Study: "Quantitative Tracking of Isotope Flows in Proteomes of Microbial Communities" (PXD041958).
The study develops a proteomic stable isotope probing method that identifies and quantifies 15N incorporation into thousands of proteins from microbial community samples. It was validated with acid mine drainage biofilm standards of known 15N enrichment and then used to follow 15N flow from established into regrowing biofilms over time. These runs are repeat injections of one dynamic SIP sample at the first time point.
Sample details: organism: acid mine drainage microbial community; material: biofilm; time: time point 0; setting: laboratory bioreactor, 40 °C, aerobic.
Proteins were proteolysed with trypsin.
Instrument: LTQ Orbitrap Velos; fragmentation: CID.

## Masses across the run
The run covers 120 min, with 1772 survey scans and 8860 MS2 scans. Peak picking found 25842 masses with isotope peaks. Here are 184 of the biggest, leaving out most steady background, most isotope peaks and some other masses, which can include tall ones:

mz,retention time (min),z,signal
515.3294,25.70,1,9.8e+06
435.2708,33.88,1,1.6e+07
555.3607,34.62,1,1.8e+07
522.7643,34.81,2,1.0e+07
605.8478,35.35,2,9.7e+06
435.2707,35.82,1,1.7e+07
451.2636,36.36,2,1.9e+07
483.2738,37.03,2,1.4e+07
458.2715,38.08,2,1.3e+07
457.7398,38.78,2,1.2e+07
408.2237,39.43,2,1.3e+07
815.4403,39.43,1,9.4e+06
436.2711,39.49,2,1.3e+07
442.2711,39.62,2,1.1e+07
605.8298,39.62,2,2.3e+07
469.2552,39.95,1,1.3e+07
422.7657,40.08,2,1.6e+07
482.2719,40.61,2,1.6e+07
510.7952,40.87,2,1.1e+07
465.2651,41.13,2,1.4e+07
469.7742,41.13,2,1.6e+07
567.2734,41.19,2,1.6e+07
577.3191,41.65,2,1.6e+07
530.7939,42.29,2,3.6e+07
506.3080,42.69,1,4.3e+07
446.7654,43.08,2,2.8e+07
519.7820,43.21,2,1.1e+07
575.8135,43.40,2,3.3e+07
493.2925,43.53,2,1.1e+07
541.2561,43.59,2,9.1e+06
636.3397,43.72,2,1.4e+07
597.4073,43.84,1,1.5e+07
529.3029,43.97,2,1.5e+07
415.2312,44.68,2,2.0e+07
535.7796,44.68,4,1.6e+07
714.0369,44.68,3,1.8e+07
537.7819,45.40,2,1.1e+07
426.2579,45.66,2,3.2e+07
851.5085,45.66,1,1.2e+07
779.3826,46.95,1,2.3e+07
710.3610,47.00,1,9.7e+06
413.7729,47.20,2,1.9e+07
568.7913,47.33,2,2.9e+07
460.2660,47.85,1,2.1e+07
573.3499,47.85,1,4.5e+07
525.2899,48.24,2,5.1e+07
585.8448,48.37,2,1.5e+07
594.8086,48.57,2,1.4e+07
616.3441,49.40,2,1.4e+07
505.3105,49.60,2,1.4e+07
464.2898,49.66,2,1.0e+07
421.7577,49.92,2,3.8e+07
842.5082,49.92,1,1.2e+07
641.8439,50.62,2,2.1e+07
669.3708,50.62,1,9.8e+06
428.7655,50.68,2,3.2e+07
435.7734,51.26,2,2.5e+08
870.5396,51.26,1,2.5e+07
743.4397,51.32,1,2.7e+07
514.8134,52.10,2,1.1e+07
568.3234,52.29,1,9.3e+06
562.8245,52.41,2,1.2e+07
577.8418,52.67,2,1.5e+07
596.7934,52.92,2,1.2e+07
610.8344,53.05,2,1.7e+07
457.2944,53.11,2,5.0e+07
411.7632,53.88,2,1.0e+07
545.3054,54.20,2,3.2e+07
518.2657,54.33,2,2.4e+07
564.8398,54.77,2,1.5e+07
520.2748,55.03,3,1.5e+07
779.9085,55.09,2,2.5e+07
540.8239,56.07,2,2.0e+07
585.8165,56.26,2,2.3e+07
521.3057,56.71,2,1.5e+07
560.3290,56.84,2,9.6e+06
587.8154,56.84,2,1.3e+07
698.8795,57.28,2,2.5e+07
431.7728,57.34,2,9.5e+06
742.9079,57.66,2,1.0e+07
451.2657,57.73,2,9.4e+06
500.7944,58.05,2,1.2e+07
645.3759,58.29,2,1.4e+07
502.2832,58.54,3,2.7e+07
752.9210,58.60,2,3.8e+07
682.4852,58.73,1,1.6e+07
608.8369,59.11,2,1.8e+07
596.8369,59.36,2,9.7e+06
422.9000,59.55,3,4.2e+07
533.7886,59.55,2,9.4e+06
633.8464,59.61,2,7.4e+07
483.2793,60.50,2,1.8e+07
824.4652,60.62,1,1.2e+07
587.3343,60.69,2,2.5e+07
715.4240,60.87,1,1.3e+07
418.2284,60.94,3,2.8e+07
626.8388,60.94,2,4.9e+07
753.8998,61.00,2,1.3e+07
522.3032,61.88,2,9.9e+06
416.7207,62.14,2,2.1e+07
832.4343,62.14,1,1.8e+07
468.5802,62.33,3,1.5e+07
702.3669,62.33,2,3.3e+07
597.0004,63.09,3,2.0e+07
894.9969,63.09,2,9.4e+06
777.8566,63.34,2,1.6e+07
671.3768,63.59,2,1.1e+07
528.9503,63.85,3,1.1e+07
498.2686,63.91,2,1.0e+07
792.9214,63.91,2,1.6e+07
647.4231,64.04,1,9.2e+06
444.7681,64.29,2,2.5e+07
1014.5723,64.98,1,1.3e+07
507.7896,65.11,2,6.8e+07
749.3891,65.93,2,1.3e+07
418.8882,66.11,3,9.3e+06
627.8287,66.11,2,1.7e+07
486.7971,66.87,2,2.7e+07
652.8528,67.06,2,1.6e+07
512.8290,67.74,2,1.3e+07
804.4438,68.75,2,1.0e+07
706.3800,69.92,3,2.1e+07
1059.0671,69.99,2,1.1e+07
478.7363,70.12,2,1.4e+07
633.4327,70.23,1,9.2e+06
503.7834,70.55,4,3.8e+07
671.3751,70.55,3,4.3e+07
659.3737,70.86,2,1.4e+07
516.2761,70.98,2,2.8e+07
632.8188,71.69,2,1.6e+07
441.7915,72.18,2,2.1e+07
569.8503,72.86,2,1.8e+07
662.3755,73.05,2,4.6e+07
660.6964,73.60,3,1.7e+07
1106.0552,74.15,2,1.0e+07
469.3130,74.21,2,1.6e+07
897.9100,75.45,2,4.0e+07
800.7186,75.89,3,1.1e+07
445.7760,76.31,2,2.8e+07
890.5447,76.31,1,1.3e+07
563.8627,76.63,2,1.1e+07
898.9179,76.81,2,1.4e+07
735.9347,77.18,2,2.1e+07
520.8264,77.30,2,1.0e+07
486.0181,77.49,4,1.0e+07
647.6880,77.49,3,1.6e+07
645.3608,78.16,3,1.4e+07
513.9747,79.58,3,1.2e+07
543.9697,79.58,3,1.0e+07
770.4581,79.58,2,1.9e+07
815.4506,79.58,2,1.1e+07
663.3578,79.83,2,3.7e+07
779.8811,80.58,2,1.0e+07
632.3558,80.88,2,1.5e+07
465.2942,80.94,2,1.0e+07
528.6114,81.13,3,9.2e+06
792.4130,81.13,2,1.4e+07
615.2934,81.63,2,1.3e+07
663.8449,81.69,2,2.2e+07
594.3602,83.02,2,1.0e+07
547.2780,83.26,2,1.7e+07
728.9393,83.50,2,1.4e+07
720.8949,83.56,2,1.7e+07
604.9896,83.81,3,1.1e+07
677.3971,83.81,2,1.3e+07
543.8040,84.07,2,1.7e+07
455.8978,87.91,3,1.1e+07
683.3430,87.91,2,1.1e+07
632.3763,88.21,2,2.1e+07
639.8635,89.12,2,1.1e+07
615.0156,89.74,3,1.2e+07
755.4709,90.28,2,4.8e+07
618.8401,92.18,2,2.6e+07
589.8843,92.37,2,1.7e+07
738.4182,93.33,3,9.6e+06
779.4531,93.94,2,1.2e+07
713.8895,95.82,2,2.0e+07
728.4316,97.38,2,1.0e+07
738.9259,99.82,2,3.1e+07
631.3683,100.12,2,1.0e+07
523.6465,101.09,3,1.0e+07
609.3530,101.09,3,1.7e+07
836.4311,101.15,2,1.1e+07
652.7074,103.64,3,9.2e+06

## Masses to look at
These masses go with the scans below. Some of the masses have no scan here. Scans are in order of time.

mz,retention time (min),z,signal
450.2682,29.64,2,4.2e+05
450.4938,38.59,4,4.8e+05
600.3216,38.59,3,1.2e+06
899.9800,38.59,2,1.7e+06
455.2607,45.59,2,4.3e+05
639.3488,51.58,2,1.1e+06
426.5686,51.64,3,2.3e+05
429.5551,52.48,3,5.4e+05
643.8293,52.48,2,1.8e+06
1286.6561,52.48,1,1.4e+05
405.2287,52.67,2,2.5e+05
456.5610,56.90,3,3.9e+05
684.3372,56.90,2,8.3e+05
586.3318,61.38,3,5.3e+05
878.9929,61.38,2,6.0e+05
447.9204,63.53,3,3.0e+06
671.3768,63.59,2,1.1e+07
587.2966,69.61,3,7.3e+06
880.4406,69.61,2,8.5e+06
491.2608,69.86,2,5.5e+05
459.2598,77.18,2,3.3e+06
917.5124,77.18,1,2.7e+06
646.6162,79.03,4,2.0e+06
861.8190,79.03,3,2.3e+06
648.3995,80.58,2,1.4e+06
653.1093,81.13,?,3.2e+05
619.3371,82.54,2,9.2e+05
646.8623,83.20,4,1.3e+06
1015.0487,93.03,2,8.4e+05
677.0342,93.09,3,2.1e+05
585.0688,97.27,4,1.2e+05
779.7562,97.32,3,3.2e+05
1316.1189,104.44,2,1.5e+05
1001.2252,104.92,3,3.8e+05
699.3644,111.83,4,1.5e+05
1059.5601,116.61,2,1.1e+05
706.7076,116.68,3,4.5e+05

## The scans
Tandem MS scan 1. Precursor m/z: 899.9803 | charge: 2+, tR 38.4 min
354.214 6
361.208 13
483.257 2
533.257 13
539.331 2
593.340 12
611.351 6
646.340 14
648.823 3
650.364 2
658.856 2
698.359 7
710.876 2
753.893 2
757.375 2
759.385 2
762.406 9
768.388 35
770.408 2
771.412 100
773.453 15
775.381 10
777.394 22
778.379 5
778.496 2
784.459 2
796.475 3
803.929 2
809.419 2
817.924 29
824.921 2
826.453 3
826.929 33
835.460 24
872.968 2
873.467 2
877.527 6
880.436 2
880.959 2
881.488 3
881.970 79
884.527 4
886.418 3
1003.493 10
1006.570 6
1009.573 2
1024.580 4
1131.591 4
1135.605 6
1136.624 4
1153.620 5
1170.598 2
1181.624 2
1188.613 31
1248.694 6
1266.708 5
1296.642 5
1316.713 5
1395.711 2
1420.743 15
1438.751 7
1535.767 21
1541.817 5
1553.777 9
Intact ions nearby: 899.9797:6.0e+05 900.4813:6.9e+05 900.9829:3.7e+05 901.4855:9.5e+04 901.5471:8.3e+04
Top candidate: EKPQKGKVEEIGDDVK (confidence 0.99)
Identified fragments: y_3 = 361.208, y_5 = 533.257, y_6 = 646.340, y_7 = 775.381, y_9 = 1003.493, y_10 = 1131.591, y_11 = 1188.613, y_12 = 1316.713, y_12++ = 658.856, y_14 = 1541.817, y_14++ = 771.412, y_15++ = 835.460, b_4 = 483.257, b_5 = 611.351, b_7 = 796.475, b_9 = 1024.580, b_10 = 1153.620, b_11 = 1266.708, b_13 = 1438.751, b_14 = 1553.777, b_14++ = 777.394, b_15++ = 826.929, y_7-H2O = 757.375, y_8-H2O = 886.418, y_11-H2O = 1170.598, y_14-H2O++ = 762.406, y_15-H2O++ = 826.453, b_5-H2O = 593.340, b_6-H2O = 650.364, b_8-H2O = 877.527, b_9-H2O = 1006.570, b_10-H2O = 1135.605, b_11-H2O = 1248.694, b_13-H2O = 1420.743, b_13-H2O++ = 710.876, b_14-H2O = 1535.767, b_14-H2O++ = 768.388, b_15-H2O++ = 817.924, internal KPQ = 354.214, internal PQKGK = 539.331

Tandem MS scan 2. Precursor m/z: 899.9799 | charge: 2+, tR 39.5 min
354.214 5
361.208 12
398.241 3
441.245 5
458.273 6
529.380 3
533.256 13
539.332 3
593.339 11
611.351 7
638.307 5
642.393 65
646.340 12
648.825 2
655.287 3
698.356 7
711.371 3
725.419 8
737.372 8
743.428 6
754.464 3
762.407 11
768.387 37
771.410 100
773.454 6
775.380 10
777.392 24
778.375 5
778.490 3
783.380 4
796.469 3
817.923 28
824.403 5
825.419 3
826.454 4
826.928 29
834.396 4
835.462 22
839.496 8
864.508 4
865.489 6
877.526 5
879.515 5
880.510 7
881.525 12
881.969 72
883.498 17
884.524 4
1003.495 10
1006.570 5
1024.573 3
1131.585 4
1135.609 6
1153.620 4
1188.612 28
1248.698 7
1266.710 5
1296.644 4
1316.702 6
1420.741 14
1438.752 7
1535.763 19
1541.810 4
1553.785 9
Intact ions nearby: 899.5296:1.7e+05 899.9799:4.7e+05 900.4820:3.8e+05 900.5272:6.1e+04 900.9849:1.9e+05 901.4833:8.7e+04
The same precursor as scan 1. The peaks in common include scan 1's y_7, y_9, y_10, y_11, y_12, y_14, y_14++ and y_15++.
Top candidate: EKPQKGKVEEIGDDVK (confidence 0.99)
Identified fragments: y_3 = 361.208, y_5 = 533.256, y_6 = 646.340, y_7 = 775.380, y_9 = 1003.495, y_10 = 1131.585, y_11 = 1188.612, y_12 = 1316.702, y_14 = 1541.810, y_14++ = 771.410, y_15++ = 835.462, b_5 = 611.351, b_7 = 796.469, b_9 = 1024.573, b_10 = 1153.620, b_11 = 1266.710, b_13 = 1438.752, b_14 = 1553.785, b_14++ = 777.392, b_15++ = 826.928, y_14-H2O++ = 762.407, y_15-H2O++ = 826.454, b_5-H2O = 593.339, b_8-H2O = 877.526, b_9-H2O = 1006.570, b_10-H2O = 1135.609, b_11-H2O = 1248.698, b_13-H2O = 1420.741, b_13-NH3++ = 711.371, b_14-H2O = 1535.763, b_14-H2O++ = 768.387, b_15-H2O++ = 817.923, internal KPQ = 354.214, internal PQKGK = 539.332

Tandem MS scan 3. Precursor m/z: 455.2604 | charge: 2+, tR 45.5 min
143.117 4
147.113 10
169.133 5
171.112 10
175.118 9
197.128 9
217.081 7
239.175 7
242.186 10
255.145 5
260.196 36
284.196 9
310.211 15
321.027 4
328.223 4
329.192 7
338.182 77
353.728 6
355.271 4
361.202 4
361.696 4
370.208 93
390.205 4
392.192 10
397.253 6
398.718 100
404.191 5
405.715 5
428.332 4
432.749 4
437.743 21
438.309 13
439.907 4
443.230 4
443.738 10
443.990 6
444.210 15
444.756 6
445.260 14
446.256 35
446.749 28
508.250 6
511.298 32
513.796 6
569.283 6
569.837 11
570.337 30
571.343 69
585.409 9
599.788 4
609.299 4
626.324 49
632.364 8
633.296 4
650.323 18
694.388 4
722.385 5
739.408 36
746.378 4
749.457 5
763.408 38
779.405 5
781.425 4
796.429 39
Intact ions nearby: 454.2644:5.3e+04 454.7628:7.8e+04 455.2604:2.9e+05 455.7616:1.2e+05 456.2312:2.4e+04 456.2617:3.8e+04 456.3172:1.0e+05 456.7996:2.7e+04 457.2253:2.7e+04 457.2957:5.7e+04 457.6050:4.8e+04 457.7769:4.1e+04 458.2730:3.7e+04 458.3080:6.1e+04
Top candidate: LGLDNHLK (confidence 0.98)
Identified fragments: y_1 = 147.113, y_2 = 260.196, y_3 = 397.253, y_4 = 511.298, y_5 = 626.324, y_6 = 739.408, y_6++ = 370.208, y_7 = 796.429, y_7++ = 398.718, b_2 = 171.112, b_3 = 284.196, b_6 = 650.323, b_7 = 763.408, y_2-H2O = 242.186, y_5-NH3 = 609.299, y_6-NH3 = 722.385, y_6-H2O++ = 361.202, y_6-NH3++ = 361.696, y_7-NH3 = 779.405, y_7-NH3++ = 390.205, b_6-NH3 = 633.296, b_7-NH3 = 746.378, a_2 = 143.117, parent-H2O++ = 446.256, parent-NH3++ = 446.749

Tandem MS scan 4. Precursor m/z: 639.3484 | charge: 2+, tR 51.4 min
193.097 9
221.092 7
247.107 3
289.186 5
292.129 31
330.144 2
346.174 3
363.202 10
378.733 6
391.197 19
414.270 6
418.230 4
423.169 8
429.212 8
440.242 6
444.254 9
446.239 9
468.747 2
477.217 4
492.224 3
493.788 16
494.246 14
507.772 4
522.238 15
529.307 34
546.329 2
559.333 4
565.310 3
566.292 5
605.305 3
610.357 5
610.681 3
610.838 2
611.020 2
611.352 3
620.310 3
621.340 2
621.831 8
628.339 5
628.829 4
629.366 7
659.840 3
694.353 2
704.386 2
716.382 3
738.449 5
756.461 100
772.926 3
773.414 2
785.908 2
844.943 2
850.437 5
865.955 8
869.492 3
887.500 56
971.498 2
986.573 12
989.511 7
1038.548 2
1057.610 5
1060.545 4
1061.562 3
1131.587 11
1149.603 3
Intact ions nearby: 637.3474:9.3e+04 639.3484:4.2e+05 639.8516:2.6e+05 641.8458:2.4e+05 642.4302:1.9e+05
Top candidate: GYAVMPIKEAAK (confidence 0.99)
Identified fragments: y_3 = 289.186, y_4 = 418.230, y_5 = 546.329, y_7 = 756.461, y_7++ = 378.733, y_8 = 887.500, y_8++ = 444.254, y_9 = 986.573, y_9++ = 493.788, y_10 = 1057.610, y_10++ = 529.307, y_11++ = 610.838, b_2 = 221.092, b_3 = 292.129, b_4 = 391.197, b_5 = 522.238, b_9 = 989.511, b_10 = 1060.545, b_11 = 1131.587, b_11++ = 566.292, y_7-H2O = 738.449, y_8-H2O = 869.492, b_9-H2O = 971.498, a_2 = 193.097, a_4 = 363.202, a_5 = 494.246, internal PIKEAA = 610.357

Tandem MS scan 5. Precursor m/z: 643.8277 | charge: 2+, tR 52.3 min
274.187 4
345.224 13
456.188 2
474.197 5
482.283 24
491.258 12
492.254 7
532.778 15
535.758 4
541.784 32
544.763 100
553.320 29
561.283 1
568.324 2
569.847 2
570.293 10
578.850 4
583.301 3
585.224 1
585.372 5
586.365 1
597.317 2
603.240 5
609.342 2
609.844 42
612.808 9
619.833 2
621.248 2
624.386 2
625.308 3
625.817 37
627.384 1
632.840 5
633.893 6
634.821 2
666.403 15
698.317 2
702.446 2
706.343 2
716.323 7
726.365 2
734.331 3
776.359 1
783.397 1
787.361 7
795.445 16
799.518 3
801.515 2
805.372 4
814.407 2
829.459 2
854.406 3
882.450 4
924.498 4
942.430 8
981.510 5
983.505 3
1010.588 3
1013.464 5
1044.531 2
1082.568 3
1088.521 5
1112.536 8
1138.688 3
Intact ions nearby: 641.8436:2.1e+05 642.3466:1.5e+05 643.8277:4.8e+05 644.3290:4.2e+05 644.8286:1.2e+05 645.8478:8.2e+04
Top candidate: FGTGEEIAHAVR (confidence 0.99)
Identified fragments: y_2 = 274.187, y_3 = 345.224, y_4 = 482.283, y_5 = 553.320, y_6 = 666.403, y_7 = 795.445, y_9 = 981.510, y_9++ = 491.258, y_10++ = 541.784, y_11++ = 570.293, b_6 = 621.248, b_7 = 734.331, b_8 = 805.372, b_9 = 942.430, b_10 = 1013.464, b_11 = 1112.536, y_10-H2O++ = 532.778, y_11-H2O++ = 561.283, b_5-H2O = 474.197, b_6-H2O = 603.240, b_7-H2O = 716.323, b_8-H2O = 787.361, a_7 = 706.343, parent-H2O++ = 634.821

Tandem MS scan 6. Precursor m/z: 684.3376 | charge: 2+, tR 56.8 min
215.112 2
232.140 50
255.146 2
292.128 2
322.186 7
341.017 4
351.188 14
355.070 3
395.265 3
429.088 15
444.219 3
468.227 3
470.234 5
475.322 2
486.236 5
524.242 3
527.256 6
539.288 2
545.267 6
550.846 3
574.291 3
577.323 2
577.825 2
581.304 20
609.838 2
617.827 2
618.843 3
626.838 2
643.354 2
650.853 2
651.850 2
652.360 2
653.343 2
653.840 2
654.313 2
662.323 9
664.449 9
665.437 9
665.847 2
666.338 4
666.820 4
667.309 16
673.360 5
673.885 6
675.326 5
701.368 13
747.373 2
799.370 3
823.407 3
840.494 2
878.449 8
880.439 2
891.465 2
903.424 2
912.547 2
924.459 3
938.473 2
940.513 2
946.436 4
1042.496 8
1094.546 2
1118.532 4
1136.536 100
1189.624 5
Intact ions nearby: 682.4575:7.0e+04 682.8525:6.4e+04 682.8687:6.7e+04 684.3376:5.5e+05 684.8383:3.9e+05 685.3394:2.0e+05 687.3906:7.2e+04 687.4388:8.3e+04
Top candidate: YGALFDRTPDGR (confidence 0.99)
Identified fragments: y_2 = 232.140, y_4 = 444.219, y_5 = 545.267, y_6 = 701.368, y_6++ = 351.188, y_10++ = 574.291, b_3 = 292.128, b_6 = 667.309, b_7 = 823.407, b_8 = 924.459, b_10 = 1136.536, y_2-NH3 = 215.112, y_5-H2O = 527.256, y_7-NH3 = 799.370, y_8-NH3 = 946.436, b_10-H2O = 1118.532, parent-H2O++ = 675.326, internal DRTP = 470.234

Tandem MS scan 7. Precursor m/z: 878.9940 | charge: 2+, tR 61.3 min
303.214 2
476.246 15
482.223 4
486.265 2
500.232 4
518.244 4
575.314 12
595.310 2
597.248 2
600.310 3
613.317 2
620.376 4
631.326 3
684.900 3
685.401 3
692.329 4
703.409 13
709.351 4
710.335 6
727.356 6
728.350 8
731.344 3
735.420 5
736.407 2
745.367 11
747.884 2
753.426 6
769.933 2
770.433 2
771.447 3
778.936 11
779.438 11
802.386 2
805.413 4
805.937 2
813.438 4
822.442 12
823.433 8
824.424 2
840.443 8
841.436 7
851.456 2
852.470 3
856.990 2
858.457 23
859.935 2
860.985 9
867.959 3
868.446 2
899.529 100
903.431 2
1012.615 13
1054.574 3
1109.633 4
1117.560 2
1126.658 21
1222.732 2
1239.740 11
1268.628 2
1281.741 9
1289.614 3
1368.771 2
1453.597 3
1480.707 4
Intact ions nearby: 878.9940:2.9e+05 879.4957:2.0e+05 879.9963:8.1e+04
Top candidate: ISSTELNIPVKVGSGQK (confidence 0.99)
Identified fragments: y_5 = 476.246, y_6 = 575.314, y_7 = 703.409, y_9 = 899.529, y_10 = 1012.615, y_11 = 1126.658, y_12 = 1239.740, y_12++ = 620.376, y_13 = 1368.771, y_13++ = 684.900, y_14++ = 735.420, y_15++ = 778.936, y_16++ = 822.442, b_5 = 518.244, b_6 = 631.326, b_7 = 745.367, b_8 = 858.457, b_10 = 1054.574, b_12 = 1281.741, b_16++ = 805.937, y_7-H2O = 685.401, y_11-NH3 = 1109.633, y_15-H2O++ = 769.933, y_16-H2O++ = 813.438, b_5-H2O = 500.232, b_6-H2O = 613.317, b_7-H2O = 727.356, b_7-NH3 = 728.350, b_8-H2O = 840.443, b_8-NH3 = 841.436, y_15-H2O++ isotope = 770.433, y_15++ isotope = 779.438

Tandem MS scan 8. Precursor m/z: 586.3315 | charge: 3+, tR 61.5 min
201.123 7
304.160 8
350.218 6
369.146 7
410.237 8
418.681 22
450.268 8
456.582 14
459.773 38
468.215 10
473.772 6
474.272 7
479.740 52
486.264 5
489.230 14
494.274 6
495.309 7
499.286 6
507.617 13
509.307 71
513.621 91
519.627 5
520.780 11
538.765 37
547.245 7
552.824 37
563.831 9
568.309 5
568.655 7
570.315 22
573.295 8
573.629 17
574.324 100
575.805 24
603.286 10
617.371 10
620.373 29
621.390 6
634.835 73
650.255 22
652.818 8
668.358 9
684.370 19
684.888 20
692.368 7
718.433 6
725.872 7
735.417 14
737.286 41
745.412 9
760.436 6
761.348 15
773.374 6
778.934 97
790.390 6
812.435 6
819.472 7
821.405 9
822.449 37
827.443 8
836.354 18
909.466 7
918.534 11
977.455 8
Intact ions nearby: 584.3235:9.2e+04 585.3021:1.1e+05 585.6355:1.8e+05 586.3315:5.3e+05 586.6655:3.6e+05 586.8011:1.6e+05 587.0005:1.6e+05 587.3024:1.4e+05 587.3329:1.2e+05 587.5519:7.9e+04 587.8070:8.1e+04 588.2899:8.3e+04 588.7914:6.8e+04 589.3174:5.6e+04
Same neutral mass as scan 7, in a different charge state and at about the same time. Recurring here: scan 7's y_12++, y_13++, y_14++, y_15++ and y_16++.
Top candidate: ISSTELNIPVKVGSGQK (confidence 0.90)
Identified fragments: y_9++ = 450.268, y_11++ = 563.831, y_12++ = 620.373, y_13++ = 684.888, y_14++ = 735.417, y_15++ = 778.934, y_15+++ = 519.627, y_16++ = 822.449, b_2 = 201.123

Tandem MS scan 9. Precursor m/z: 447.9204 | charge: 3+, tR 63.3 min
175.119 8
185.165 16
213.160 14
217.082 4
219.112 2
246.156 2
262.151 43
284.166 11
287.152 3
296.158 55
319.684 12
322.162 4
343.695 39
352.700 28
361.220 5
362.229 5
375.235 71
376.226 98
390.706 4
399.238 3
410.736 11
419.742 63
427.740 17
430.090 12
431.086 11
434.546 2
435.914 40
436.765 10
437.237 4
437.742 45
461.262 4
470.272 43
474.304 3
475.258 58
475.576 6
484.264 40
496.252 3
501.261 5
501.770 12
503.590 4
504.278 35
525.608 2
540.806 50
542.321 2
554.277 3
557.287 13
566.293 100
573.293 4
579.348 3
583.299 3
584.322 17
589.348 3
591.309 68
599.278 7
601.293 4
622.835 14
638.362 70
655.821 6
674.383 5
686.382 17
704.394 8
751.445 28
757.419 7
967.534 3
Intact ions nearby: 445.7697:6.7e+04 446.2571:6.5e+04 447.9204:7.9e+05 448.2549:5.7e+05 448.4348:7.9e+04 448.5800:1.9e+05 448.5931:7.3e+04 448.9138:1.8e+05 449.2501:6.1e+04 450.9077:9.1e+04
Top candidate: RLEAPALSELSR (confidence 0.99)
Identified fragments: y_1 = 175.119, y_2 = 262.151, y_3 = 375.235, y_4 = 504.278, y_5 = 591.309, y_5++ = 296.158, y_6 = 704.394, y_6++ = 352.700, b_3 = 399.238, b_4 = 470.272, b_5++ = 284.166, b_6 = 638.362, b_6++ = 319.684, b_7 = 751.445, b_7++ = 376.226, b_8++ = 419.742, b_9++ = 484.264, b_10++ = 540.806, b_11++ = 584.322, y_5-H2O++ = 287.152, y_6-H2O = 686.382, y_6-H2O++ = 343.695, y_7-H2O = 757.419, y_8-H2O++ = 427.740, b_8-H2O++ = 410.736, b_9-H2O++ = 475.258, internal SE = 217.082

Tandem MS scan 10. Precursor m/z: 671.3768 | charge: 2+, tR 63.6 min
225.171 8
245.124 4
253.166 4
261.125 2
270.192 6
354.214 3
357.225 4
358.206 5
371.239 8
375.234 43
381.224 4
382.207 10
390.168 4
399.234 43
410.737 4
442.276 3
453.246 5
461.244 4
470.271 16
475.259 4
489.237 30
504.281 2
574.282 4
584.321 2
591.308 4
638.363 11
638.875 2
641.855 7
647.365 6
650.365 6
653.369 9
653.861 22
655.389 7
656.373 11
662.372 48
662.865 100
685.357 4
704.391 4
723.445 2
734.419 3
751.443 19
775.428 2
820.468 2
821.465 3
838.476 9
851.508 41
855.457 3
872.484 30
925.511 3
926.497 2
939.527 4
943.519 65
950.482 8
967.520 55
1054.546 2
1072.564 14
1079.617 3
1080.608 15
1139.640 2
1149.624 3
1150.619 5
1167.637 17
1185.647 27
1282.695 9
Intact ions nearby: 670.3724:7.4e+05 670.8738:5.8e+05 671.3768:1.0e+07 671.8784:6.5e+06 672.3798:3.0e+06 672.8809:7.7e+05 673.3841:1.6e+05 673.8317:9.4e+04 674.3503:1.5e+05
Same neutral mass as scan 9, in a different charge state and at about the same time. Recurring here: scan 9's b_4, b_6, b_7, b_11++, y_3, y_4, y_5 and y_6.
Top candidate: RLEAPALSELSR (confidence 0.99)
Identified fragments: y_3 = 375.234, y_4 = 504.281, y_5 = 591.308, y_6 = 704.391, y_7 = 775.428, y_8 = 872.484, y_9 = 943.519, y_10 = 1072.564, y_11 = 1185.647, b_2 = 270.192, b_3 = 399.234, b_4 = 470.271, b_6 = 638.363, b_7 = 751.443, b_8 = 838.476, b_9 = 967.520, b_10 = 1080.608, b_11 = 1167.637, b_11++ = 584.321, y_2-NH3 = 245.124, y_3-H2O = 357.225, y_3-NH3 = 358.206, y_5-NH3 = 574.282, y_8-NH3 = 855.457, y_9-H2O = 925.511, y_9-NH3 = 926.497, y_10-H2O = 1054.546, b_2-NH3 = 253.166, b_3-H2O = 381.224, b_3-NH3 = 382.207, b_4-NH3 = 453.246, b_7-NH3 = 734.419, b_8-H2O = 820.468, b_8-H2O++ = 410.737, b_9-H2O++ = 475.259, b_11-H2O = 1149.624, b_11-NH3 = 1150.619, a_3 = 371.239, a_4 = 442.276, a_7 = 723.445, a_9 = 939.527, a_11 = 1139.640, parent-H2O++ = 662.372, parent-NH3++ = 662.865

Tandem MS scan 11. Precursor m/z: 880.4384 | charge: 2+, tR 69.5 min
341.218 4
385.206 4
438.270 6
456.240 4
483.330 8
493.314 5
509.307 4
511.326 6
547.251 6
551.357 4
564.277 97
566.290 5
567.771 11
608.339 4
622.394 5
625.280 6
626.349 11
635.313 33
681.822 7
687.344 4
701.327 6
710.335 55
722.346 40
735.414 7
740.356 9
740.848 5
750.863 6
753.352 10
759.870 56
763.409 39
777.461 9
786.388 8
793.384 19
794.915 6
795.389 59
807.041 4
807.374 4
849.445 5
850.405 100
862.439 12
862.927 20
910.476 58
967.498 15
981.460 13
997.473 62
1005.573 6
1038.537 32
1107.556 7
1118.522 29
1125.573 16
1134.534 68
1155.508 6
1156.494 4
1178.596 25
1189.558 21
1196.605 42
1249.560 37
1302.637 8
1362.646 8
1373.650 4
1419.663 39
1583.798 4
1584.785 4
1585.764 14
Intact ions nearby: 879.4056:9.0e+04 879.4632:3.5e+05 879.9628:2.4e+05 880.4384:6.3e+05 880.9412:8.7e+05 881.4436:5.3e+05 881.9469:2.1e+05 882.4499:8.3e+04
Top candidate: GIAVGLDHFGASAPYER (confidence 0.99)
Identified fragments: y_4 = 564.277, y_5 = 635.313, y_6 = 722.346, y_7 = 793.384, y_8 = 850.405, y_9 = 997.473, y_10 = 1134.534, y_10++ = 567.771, y_11 = 1249.560, y_11++ = 625.280, y_12 = 1362.646, y_12++ = 681.822, y_13 = 1419.663, y_13++ = 710.335, y_14++ = 759.870, y_15++ = 795.389, b_4 = 341.218, b_6 = 511.326, b_7 = 626.349, b_8 = 763.409, b_9 = 910.476, b_10 = 967.498, b_11 = 1038.537, b_12 = 1125.573, b_13 = 1196.605, b_16 = 1585.764, y_4-NH3 = 547.251, y_13-H2O++ = 701.327, y_14-H2O++ = 750.863, y_15-H2O++ = 786.388, b_6-H2O = 493.314, b_7-H2O = 608.339, b_12-H2O = 1107.556, b_13-H2O = 1178.596, a_6 = 483.330, a_8 = 735.414, internal VGLD = 385.206

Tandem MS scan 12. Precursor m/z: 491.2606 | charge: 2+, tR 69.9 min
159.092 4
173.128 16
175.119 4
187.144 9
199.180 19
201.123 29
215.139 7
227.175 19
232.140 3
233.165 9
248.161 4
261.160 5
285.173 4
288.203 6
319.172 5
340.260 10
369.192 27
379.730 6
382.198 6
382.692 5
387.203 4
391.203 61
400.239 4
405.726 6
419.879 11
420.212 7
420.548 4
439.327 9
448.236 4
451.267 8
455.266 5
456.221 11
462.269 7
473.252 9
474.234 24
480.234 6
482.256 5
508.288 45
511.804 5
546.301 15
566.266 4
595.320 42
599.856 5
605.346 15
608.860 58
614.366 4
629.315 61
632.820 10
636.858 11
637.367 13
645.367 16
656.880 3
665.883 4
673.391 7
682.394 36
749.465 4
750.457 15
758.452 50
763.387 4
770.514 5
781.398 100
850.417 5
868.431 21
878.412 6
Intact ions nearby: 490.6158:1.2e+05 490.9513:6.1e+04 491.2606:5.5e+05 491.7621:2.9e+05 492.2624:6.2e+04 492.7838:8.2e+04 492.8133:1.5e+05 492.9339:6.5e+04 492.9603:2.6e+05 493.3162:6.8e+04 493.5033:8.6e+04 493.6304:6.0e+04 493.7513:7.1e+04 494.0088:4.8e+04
Top candidate: ISWSGYIR (confidence 0.99)
Identified fragments: y_1 = 175.119, y_2 = 288.203, y_3 = 451.267, y_4 = 508.288, y_5 = 595.320, y_6 = 781.398, y_6++ = 391.203, y_7 = 868.431, b_2 = 201.123, b_3 = 387.203, b_4 = 474.234, y_6-H2O = 763.387, y_6-H2O++ = 382.198, y_6-NH3++ = 382.692, y_7-H2O = 850.417, b_3-H2O = 369.192, b_4-H2O = 456.221, a_2 = 173.128, parent-H2O++ = 482.256, imm. W = 159.092

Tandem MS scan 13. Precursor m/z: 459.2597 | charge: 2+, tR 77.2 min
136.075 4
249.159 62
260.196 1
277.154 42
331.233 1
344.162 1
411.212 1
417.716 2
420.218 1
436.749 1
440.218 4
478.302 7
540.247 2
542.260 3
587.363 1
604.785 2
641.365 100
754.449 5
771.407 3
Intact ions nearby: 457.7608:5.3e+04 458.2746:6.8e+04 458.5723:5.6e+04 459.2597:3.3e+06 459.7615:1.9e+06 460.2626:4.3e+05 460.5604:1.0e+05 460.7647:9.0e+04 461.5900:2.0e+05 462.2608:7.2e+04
Top candidate: YLYFALK (confidence 0.99)
Identified fragments: y_2 = 260.196, y_3 = 331.233, y_4 = 478.302, y_5 = 641.365, y_6 = 754.449, b_2 = 277.154, b_3 = 440.218, b_6 = 771.407, a_2 = 249.159, imm. Y = 136.075

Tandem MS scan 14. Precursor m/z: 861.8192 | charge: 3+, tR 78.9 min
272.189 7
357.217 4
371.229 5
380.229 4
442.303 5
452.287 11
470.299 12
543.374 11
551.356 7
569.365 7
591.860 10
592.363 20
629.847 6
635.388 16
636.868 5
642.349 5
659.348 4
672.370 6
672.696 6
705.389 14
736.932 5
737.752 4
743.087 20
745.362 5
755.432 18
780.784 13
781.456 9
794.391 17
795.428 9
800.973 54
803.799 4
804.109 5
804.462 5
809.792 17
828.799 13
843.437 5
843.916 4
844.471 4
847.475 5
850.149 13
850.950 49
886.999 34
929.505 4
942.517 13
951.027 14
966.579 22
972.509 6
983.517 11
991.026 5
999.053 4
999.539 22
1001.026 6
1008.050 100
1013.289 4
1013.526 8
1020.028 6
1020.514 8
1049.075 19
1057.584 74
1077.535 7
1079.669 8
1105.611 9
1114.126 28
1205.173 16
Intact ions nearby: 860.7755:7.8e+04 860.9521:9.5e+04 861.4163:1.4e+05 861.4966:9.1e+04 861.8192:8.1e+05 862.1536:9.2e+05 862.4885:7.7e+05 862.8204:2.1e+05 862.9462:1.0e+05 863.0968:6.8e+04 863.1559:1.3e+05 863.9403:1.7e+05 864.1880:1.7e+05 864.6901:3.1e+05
Top candidate: VGSLLVNQGDKTVGIITETDIVRR (confidence 0.90)
Identified fragments: y_4 = 543.374, y_4++ = 272.189, y_6++ = 380.229, y_11++ = 636.868, y_13++ = 736.932, y_14++ = 800.973, y_16++ = 886.999, y_17++ = 951.027, y_18++ = 1008.050, y_19++ = 1057.584, y_20++ = 1114.126, y_21+++ = 780.784, y_22+++ = 809.792, y_23+++ = 828.799, b_4 = 357.217, b_5 = 470.299, b_6 = 569.365, b_10 = 983.517, b_23++ = 1205.173, y_8-NH3 = 972.509, y_17-NH3++ = 942.517, y_18-H2O++ = 999.053, y_18-NH3++ = 999.539, y_19-NH3++ = 1049.075, y_20-NH3++ = 1105.611, b_5-H2O = 452.287, b_6-H2O = 551.356, a_5 = 442.303, internal GSLL = 371.229

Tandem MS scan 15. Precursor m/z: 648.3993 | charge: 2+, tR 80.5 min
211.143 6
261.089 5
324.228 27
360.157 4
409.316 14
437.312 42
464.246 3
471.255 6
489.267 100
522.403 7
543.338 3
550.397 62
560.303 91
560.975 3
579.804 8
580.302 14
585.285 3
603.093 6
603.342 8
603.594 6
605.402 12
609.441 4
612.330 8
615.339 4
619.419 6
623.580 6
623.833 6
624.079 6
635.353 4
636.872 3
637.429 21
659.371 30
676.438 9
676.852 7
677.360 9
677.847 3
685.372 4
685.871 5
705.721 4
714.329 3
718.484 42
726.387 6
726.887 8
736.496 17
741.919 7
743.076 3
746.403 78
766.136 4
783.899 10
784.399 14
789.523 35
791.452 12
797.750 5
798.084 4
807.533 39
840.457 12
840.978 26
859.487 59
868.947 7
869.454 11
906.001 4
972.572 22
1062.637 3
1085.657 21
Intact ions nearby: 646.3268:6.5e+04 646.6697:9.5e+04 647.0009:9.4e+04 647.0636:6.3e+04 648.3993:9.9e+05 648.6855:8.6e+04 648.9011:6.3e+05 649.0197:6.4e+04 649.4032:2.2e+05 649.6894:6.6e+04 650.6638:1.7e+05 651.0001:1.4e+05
Top candidate: PLLILSVAPGTSK (confidence 0.99)
Identified fragments: y_5 = 489.267, y_6 = 560.303, y_7 = 659.371, y_8 = 746.403, y_9 = 859.487, y_10 = 972.572, y_11 = 1085.657, b_2 = 211.143, b_3 = 324.228, b_4 = 437.312, b_5 = 550.397, b_6 = 637.429, b_7 = 736.496, b_8 = 807.533, y_5-H2O = 471.255, b_6-H2O = 619.419, b_7-H2O = 718.484, b_8-H2O = 789.523, a_4 = 409.316, a_5 = 522.403

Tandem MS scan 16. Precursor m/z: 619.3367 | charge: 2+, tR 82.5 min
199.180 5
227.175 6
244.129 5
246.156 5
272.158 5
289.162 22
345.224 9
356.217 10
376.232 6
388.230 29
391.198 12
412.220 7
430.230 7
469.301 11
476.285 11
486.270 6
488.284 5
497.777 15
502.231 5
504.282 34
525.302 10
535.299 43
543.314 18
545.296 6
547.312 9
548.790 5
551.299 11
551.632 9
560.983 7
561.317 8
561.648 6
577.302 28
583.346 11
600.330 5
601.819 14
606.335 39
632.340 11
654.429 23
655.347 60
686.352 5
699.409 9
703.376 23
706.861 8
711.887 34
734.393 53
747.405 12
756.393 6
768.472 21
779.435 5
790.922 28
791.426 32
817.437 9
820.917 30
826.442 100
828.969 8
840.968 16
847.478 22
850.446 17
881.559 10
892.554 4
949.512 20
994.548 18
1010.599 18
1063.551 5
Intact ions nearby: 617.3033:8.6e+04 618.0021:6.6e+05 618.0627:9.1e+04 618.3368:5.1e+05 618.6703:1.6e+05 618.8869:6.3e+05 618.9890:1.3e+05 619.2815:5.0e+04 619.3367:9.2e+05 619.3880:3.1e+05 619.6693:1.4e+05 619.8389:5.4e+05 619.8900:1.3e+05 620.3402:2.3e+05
Top candidate: SGVFLQAFVNR (confidence 0.99)
Identified fragments: y_2 = 289.162, y_3 = 388.230, y_4 = 535.299, y_5 = 606.335, y_6 = 734.393, y_7 = 847.478, y_8 = 994.548, y_8++ = 497.777, y_9++ = 547.312, b_3 = 244.129, b_4 = 391.198, b_5 = 504.282, b_6 = 632.340, b_7 = 703.376, b_8 = 850.446, b_9 = 949.512, b_10 = 1063.551, b_5-H2O = 486.270, b_7-NH3 = 686.352, a_5 = 476.285, internal VFLQ = 488.284

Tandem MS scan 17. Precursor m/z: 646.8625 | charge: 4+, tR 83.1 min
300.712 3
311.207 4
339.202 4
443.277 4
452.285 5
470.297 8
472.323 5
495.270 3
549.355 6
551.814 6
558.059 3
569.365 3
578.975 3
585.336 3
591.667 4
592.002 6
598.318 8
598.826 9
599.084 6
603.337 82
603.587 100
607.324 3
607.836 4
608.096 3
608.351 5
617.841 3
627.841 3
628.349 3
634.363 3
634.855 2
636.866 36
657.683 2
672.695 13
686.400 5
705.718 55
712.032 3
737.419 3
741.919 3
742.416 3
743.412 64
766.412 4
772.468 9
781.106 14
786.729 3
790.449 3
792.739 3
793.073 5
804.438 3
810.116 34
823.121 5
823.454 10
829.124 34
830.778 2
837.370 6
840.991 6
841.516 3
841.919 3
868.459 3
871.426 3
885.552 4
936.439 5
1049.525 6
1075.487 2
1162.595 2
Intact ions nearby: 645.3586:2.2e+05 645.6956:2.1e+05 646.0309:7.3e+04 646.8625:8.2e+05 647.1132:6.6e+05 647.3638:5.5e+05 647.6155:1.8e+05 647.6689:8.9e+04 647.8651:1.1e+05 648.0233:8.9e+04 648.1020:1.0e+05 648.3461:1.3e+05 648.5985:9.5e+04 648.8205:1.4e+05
Relative to scan 14, the neutral mass is about 0.99 Da heavier. Shared peaks include scan 14's b_5, b_6 and y_11++. Moved by the same mass, divided by the ion's charge: that scan's y_21+++ to 781.106, y_22+++ to 810.116, y_23+++ to 829.124.
Top candidate: VGSLLVNQ(deam)GDKTVGIITETDIVRR (confidence 0.55) or VGSLLVN(deam)QGDKTVGIITETDIVRR (confidence 0.35)
Same sequence; the site is what is uncertain.
Identified fragments under the best match: y_8++ = 495.270, y_9++ = 551.814, y_10++ = 608.351, y_11++ = 636.866, y_12++ = 686.400, y_16+++ = 591.667, y_18+++ = 672.695, y_19+++ = 705.718, y_20+++ = 743.412, y_21+++ = 781.106, y_22+++ = 810.116, y_22++++ = 607.836, y_23+++ = 829.124, b_5 = 470.297, b_6 = 569.365, b_12++ = 607.324, y_6-NH3 = 742.416, y_11-NH3++ = 628.349, b_4-H2O = 339.202, b_5-H2O = 452.285, b_12-H2O++ = 598.318, y_16+++ isotope = 592.002

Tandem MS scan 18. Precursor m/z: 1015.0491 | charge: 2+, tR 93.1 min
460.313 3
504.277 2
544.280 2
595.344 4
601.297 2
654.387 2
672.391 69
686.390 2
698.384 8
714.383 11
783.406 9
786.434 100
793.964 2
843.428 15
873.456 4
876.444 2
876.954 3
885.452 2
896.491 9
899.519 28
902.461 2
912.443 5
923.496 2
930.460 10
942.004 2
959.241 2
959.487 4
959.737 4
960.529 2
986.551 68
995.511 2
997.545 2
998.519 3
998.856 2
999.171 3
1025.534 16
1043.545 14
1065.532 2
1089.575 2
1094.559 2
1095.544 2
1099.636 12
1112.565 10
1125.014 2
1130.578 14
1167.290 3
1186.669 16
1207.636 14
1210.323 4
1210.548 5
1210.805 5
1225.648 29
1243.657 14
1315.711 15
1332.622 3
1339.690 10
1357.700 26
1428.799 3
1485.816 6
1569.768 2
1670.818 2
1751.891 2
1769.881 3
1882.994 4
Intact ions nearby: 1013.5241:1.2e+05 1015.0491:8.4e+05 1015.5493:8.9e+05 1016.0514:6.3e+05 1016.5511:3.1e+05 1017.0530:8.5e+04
Top candidate: ALVEMGIESISLNPDTVIK (confidence 0.99)
Identified fragments: y_4 = 460.313, y_6 = 672.391, y_7 = 786.434, y_8 = 899.519, y_9 = 986.551, y_10 = 1099.636, y_11 = 1186.669, y_12 = 1315.711, y_13 = 1428.799, y_14 = 1485.816, y_16++ = 873.456, b_5 = 544.280, b_6 = 601.297, b_7 = 714.383, b_8 = 843.428, b_9 = 930.460, b_10 = 1043.545, b_11 = 1130.578, b_12 = 1243.657, b_13 = 1357.700, b_15 = 1569.768, b_16 = 1670.818, b_17 = 1769.881, b_18 = 1882.994, y_6-H2O = 654.387, b_9-H2O = 912.443, b_10-H2O = 1025.534, b_11-H2O = 1112.565, b_12-H2O = 1225.648, b_13-H2O = 1339.690, b_17-H2O = 1751.891, a_7 = 686.390, a_9 = 902.461

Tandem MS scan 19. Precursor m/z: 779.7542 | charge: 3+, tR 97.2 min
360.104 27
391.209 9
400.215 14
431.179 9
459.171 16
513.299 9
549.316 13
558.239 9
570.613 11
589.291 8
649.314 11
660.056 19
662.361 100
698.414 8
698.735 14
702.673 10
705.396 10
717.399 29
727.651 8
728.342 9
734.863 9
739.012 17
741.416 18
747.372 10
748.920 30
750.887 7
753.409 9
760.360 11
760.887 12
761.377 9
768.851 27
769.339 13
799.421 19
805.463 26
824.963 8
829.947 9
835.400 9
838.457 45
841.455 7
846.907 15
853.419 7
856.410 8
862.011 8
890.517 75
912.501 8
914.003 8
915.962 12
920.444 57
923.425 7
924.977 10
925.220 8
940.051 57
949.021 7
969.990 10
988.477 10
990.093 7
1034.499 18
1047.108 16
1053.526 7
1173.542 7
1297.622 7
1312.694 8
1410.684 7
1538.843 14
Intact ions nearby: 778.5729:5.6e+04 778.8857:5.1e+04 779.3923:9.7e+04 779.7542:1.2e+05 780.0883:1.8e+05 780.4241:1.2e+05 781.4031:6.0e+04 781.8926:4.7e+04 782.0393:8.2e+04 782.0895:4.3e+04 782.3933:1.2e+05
Top candidate: DEDVVGLISIRDLIHPAYVGR (confidence 0.99)
Identified fragments: y_6 = 662.361, y_7 = 799.421, y_7++ = 400.215, y_8 = 912.501, y_9++ = 513.299, y_12++ = 705.396, y_13++ = 748.920, y_14++ = 805.463, y_15++ = 862.011, y_16++ = 890.517, y_17++ = 940.051, y_18+++ = 660.056, y_19++ = 1047.108, y_20+++ = 741.416, b_3 = 360.104, b_4 = 459.171, b_5 = 558.239, b_7 = 728.342, b_14 = 1538.843, b_15++ = 838.457, b_15-NH3++ = 829.947, a_4 = 431.179

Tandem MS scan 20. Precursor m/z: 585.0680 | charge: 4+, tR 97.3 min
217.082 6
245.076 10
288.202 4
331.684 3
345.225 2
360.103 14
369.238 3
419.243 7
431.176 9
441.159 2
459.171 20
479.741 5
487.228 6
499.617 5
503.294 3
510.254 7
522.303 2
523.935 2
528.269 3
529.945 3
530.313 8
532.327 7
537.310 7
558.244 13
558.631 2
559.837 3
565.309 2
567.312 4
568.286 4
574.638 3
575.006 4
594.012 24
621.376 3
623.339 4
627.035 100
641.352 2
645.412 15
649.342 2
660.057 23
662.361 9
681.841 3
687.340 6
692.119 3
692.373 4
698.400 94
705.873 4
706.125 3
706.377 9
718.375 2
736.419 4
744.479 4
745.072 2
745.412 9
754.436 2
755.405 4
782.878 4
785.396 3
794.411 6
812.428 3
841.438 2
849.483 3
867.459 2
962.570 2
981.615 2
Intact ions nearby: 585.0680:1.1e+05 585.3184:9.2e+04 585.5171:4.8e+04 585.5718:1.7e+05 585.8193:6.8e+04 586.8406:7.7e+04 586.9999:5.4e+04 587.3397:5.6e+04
The same neutral mass as scan 19, in a different charge state and at about the same time. The peaks in common include that scan's b_3, b_4, b_5, y_6 and y_18+++.
Top candidate: DEDVVGLISIRDLIHPAYVGR (confidence 0.90)
Identified fragments: y_5 = 565.309, y_6 = 662.361, y_6++ = 331.684, y_13+++ = 499.617, y_14+++ = 537.310, y_15+++ = 575.006, y_16+++ = 594.012, y_17+++ = 627.035, y_18+++ = 660.057, y_19+++ = 698.400, b_2 = 245.076, b_3 = 360.103, b_4 = 459.171, b_5 = 558.244, b_4-H2O = 441.159, a_2 = 217.082, a_4 = 431.176, internal IHPA = 419.243

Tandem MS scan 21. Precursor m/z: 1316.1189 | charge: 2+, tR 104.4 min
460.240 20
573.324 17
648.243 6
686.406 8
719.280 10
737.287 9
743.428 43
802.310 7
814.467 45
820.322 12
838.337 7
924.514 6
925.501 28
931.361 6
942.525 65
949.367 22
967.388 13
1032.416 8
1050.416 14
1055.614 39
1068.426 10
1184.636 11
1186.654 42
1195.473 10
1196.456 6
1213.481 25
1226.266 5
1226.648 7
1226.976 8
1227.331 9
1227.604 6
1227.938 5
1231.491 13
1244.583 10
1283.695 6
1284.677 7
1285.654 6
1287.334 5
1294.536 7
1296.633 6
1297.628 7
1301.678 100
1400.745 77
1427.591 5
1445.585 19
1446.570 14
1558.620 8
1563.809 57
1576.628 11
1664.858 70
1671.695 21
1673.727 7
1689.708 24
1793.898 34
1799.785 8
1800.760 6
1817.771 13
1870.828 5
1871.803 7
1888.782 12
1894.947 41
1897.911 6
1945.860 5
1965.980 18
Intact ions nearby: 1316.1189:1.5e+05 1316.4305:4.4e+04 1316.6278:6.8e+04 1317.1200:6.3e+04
Top candidate: GSMGFDAATETYVDMIQAGIIDPTK (confidence 0.99)
Identified fragments: y_4 = 460.240, y_5 = 573.324, y_6 = 686.406, y_7 = 743.428, y_8 = 814.467, y_9 = 942.525, y_10 = 1055.614, y_11 = 1186.654, y_12 = 1301.678, y_13 = 1400.745, y_14 = 1563.809, y_15 = 1664.858, y_16 = 1793.898, y_17 = 1894.947, y_18 = 1965.980, b_8 = 737.287, b_9 = 838.337, b_10 = 967.388, b_11 = 1068.426, b_12 = 1231.491, b_14 = 1445.585, b_15 = 1576.628, b_16 = 1689.708, b_17 = 1817.771, y_9-H2O = 924.514, y_9-NH3 = 925.501, b_7-H2O = 648.243, b_8-H2O = 719.280, b_9-H2O = 820.322, b_10-H2O = 949.367, b_11-H2O = 1050.416, b_12-H2O = 1213.481, b_15-H2O = 1558.620, b_16-H2O = 1671.695, b_17-NH3 = 1800.760

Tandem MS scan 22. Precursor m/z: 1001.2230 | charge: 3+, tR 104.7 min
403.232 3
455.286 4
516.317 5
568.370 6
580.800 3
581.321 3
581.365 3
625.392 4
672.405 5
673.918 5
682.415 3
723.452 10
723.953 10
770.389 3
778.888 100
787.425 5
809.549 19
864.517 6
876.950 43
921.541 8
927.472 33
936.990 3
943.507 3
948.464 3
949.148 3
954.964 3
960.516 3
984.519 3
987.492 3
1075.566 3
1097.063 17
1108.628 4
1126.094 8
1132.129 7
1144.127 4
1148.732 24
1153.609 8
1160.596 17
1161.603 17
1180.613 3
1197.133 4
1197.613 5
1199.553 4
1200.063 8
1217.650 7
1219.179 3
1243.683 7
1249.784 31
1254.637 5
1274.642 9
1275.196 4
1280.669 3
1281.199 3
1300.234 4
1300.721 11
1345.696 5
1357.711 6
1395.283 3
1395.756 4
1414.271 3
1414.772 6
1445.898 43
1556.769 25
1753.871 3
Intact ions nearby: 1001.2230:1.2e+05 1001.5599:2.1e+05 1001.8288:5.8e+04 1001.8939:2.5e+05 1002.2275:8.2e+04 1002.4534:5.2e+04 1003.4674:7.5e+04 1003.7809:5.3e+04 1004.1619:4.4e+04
Top candidate: VIEIIKLPEITPVPNANPFQ(deam)DGVIN(deam)LR (confidence 0.95)
Identified fragments: y_3 = 403.232, y_4 = 516.317, y_6 = 672.405, y_7 = 787.425, y_10 = 1160.596, y_10++ = 580.800, y_11 = 1274.642, y_14 = 1556.769, y_14++ = 778.888, y_16++ = 876.950, y_17++ = 927.472, y_20++ = 1097.063, y_21++ = 1153.609, y_22++ = 1217.650, b_4 = 455.286, b_5 = 568.370, b_7 = 809.549, b_10 = 1148.732, b_11 = 1249.784, b_11++ = 625.392, b_12++ = 673.918, b_13 = 1445.898, b_13++ = 723.452, b_16++ = 864.517, b_17++ = 921.541, b_23++ = 1243.683, b_24++ = 1300.234, b_26++ = 1414.271, b_13++ isotope = 723.953, y_10 isotope = 1161.603, b_26++ isotope = 1414.772

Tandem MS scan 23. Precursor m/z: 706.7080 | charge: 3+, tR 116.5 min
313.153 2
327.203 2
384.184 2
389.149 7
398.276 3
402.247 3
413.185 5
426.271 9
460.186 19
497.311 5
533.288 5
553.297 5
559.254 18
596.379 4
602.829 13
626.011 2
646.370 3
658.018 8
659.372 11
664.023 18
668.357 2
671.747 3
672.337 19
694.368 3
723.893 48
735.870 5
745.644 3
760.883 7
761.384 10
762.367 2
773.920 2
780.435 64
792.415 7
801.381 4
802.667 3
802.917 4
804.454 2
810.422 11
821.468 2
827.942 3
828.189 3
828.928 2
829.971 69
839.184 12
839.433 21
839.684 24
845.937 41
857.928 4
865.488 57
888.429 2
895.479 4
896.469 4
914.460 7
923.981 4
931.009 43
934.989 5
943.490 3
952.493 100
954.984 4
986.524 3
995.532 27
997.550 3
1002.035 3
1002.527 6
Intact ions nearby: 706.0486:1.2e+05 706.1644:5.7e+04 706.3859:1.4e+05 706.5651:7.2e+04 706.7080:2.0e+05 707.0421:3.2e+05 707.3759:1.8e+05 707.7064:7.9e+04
Top candidate: GAEMAVLELVELGESLSSKR (confidence 0.90)
Identified fragments: y_10++ = 553.297, y_11++ = 602.829, y_12++ = 659.372, y_13++ = 723.893, y_14++ = 780.435, y_15++ = 829.971, y_16++ = 865.488, y_17++ = 931.009, y_18++ = 995.532, y_18+++ = 664.023, b_4 = 389.149, b_5 = 460.186, b_6 = 559.254, b_7 = 672.337, b_8 = 801.381, b_9 = 914.460, y_18-H2O++ = 986.524

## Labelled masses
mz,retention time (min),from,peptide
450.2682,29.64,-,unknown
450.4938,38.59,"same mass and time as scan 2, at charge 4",EKPQKGKVEEIGDDVK
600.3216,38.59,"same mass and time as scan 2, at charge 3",EKPQKGKVEEIGDDVK
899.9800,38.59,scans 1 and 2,EKPQKGKVEEIGDDVK
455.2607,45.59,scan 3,LGLDNHLK
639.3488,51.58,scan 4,GYAVMPIKEAAK
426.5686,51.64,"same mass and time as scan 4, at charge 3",GYAVMPIKEAAK
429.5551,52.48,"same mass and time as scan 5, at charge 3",FGTGEEIAHAVR
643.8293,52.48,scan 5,FGTGEEIAHAVR
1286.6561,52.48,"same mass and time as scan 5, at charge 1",FGTGEEIAHAVR
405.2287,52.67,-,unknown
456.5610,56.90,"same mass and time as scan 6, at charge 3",YGALFDRTPDGR
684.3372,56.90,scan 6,YGALFDRTPDGR
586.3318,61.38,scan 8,ISSTELNIPVKVGSGQK
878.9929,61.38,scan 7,ISSTELNIPVKVGSGQK
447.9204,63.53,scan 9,RLEAPALSELSR
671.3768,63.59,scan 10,RLEAPALSELSR
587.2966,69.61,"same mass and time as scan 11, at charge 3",GIAVGLDHFGASAPYER
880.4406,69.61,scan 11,GIAVGLDHFGASAPYER
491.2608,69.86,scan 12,ISWSGYIR
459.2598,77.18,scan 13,YLYFALK
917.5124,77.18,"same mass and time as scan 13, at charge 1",YLYFALK
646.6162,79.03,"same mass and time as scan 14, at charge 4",VGSLLVNQGDKTVGIITETDIVRR
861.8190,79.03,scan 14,VGSLLVNQGDKTVGIITETDIVRR
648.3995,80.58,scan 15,PLLILSVAPGTSK
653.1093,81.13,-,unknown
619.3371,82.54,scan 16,SGVFLQAFVNR
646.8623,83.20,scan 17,VGSLLVNQ(deam)GDKTVGIITETDIVRR (site uncertain)
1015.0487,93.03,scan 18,ALVEMGIESISLNPDTVIK
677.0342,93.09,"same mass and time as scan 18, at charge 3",ALVEMGIESISLNPDTVIK
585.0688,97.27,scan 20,DEDVVGLISIRDLIHPAYVGR
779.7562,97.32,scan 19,DEDVVGLISIRDLIHPAYVGR
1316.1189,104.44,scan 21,GSMGFDAATETYVDMIQAGIIDPTK
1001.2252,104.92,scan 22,VIEIIKLPEITPVPNANPFQ(deam)DGVIN(deam)LR
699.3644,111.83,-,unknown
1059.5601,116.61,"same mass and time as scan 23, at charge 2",GAEMAVLELVELGESLSSKR
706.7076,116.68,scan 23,GAEMAVLELVELGESLSSKR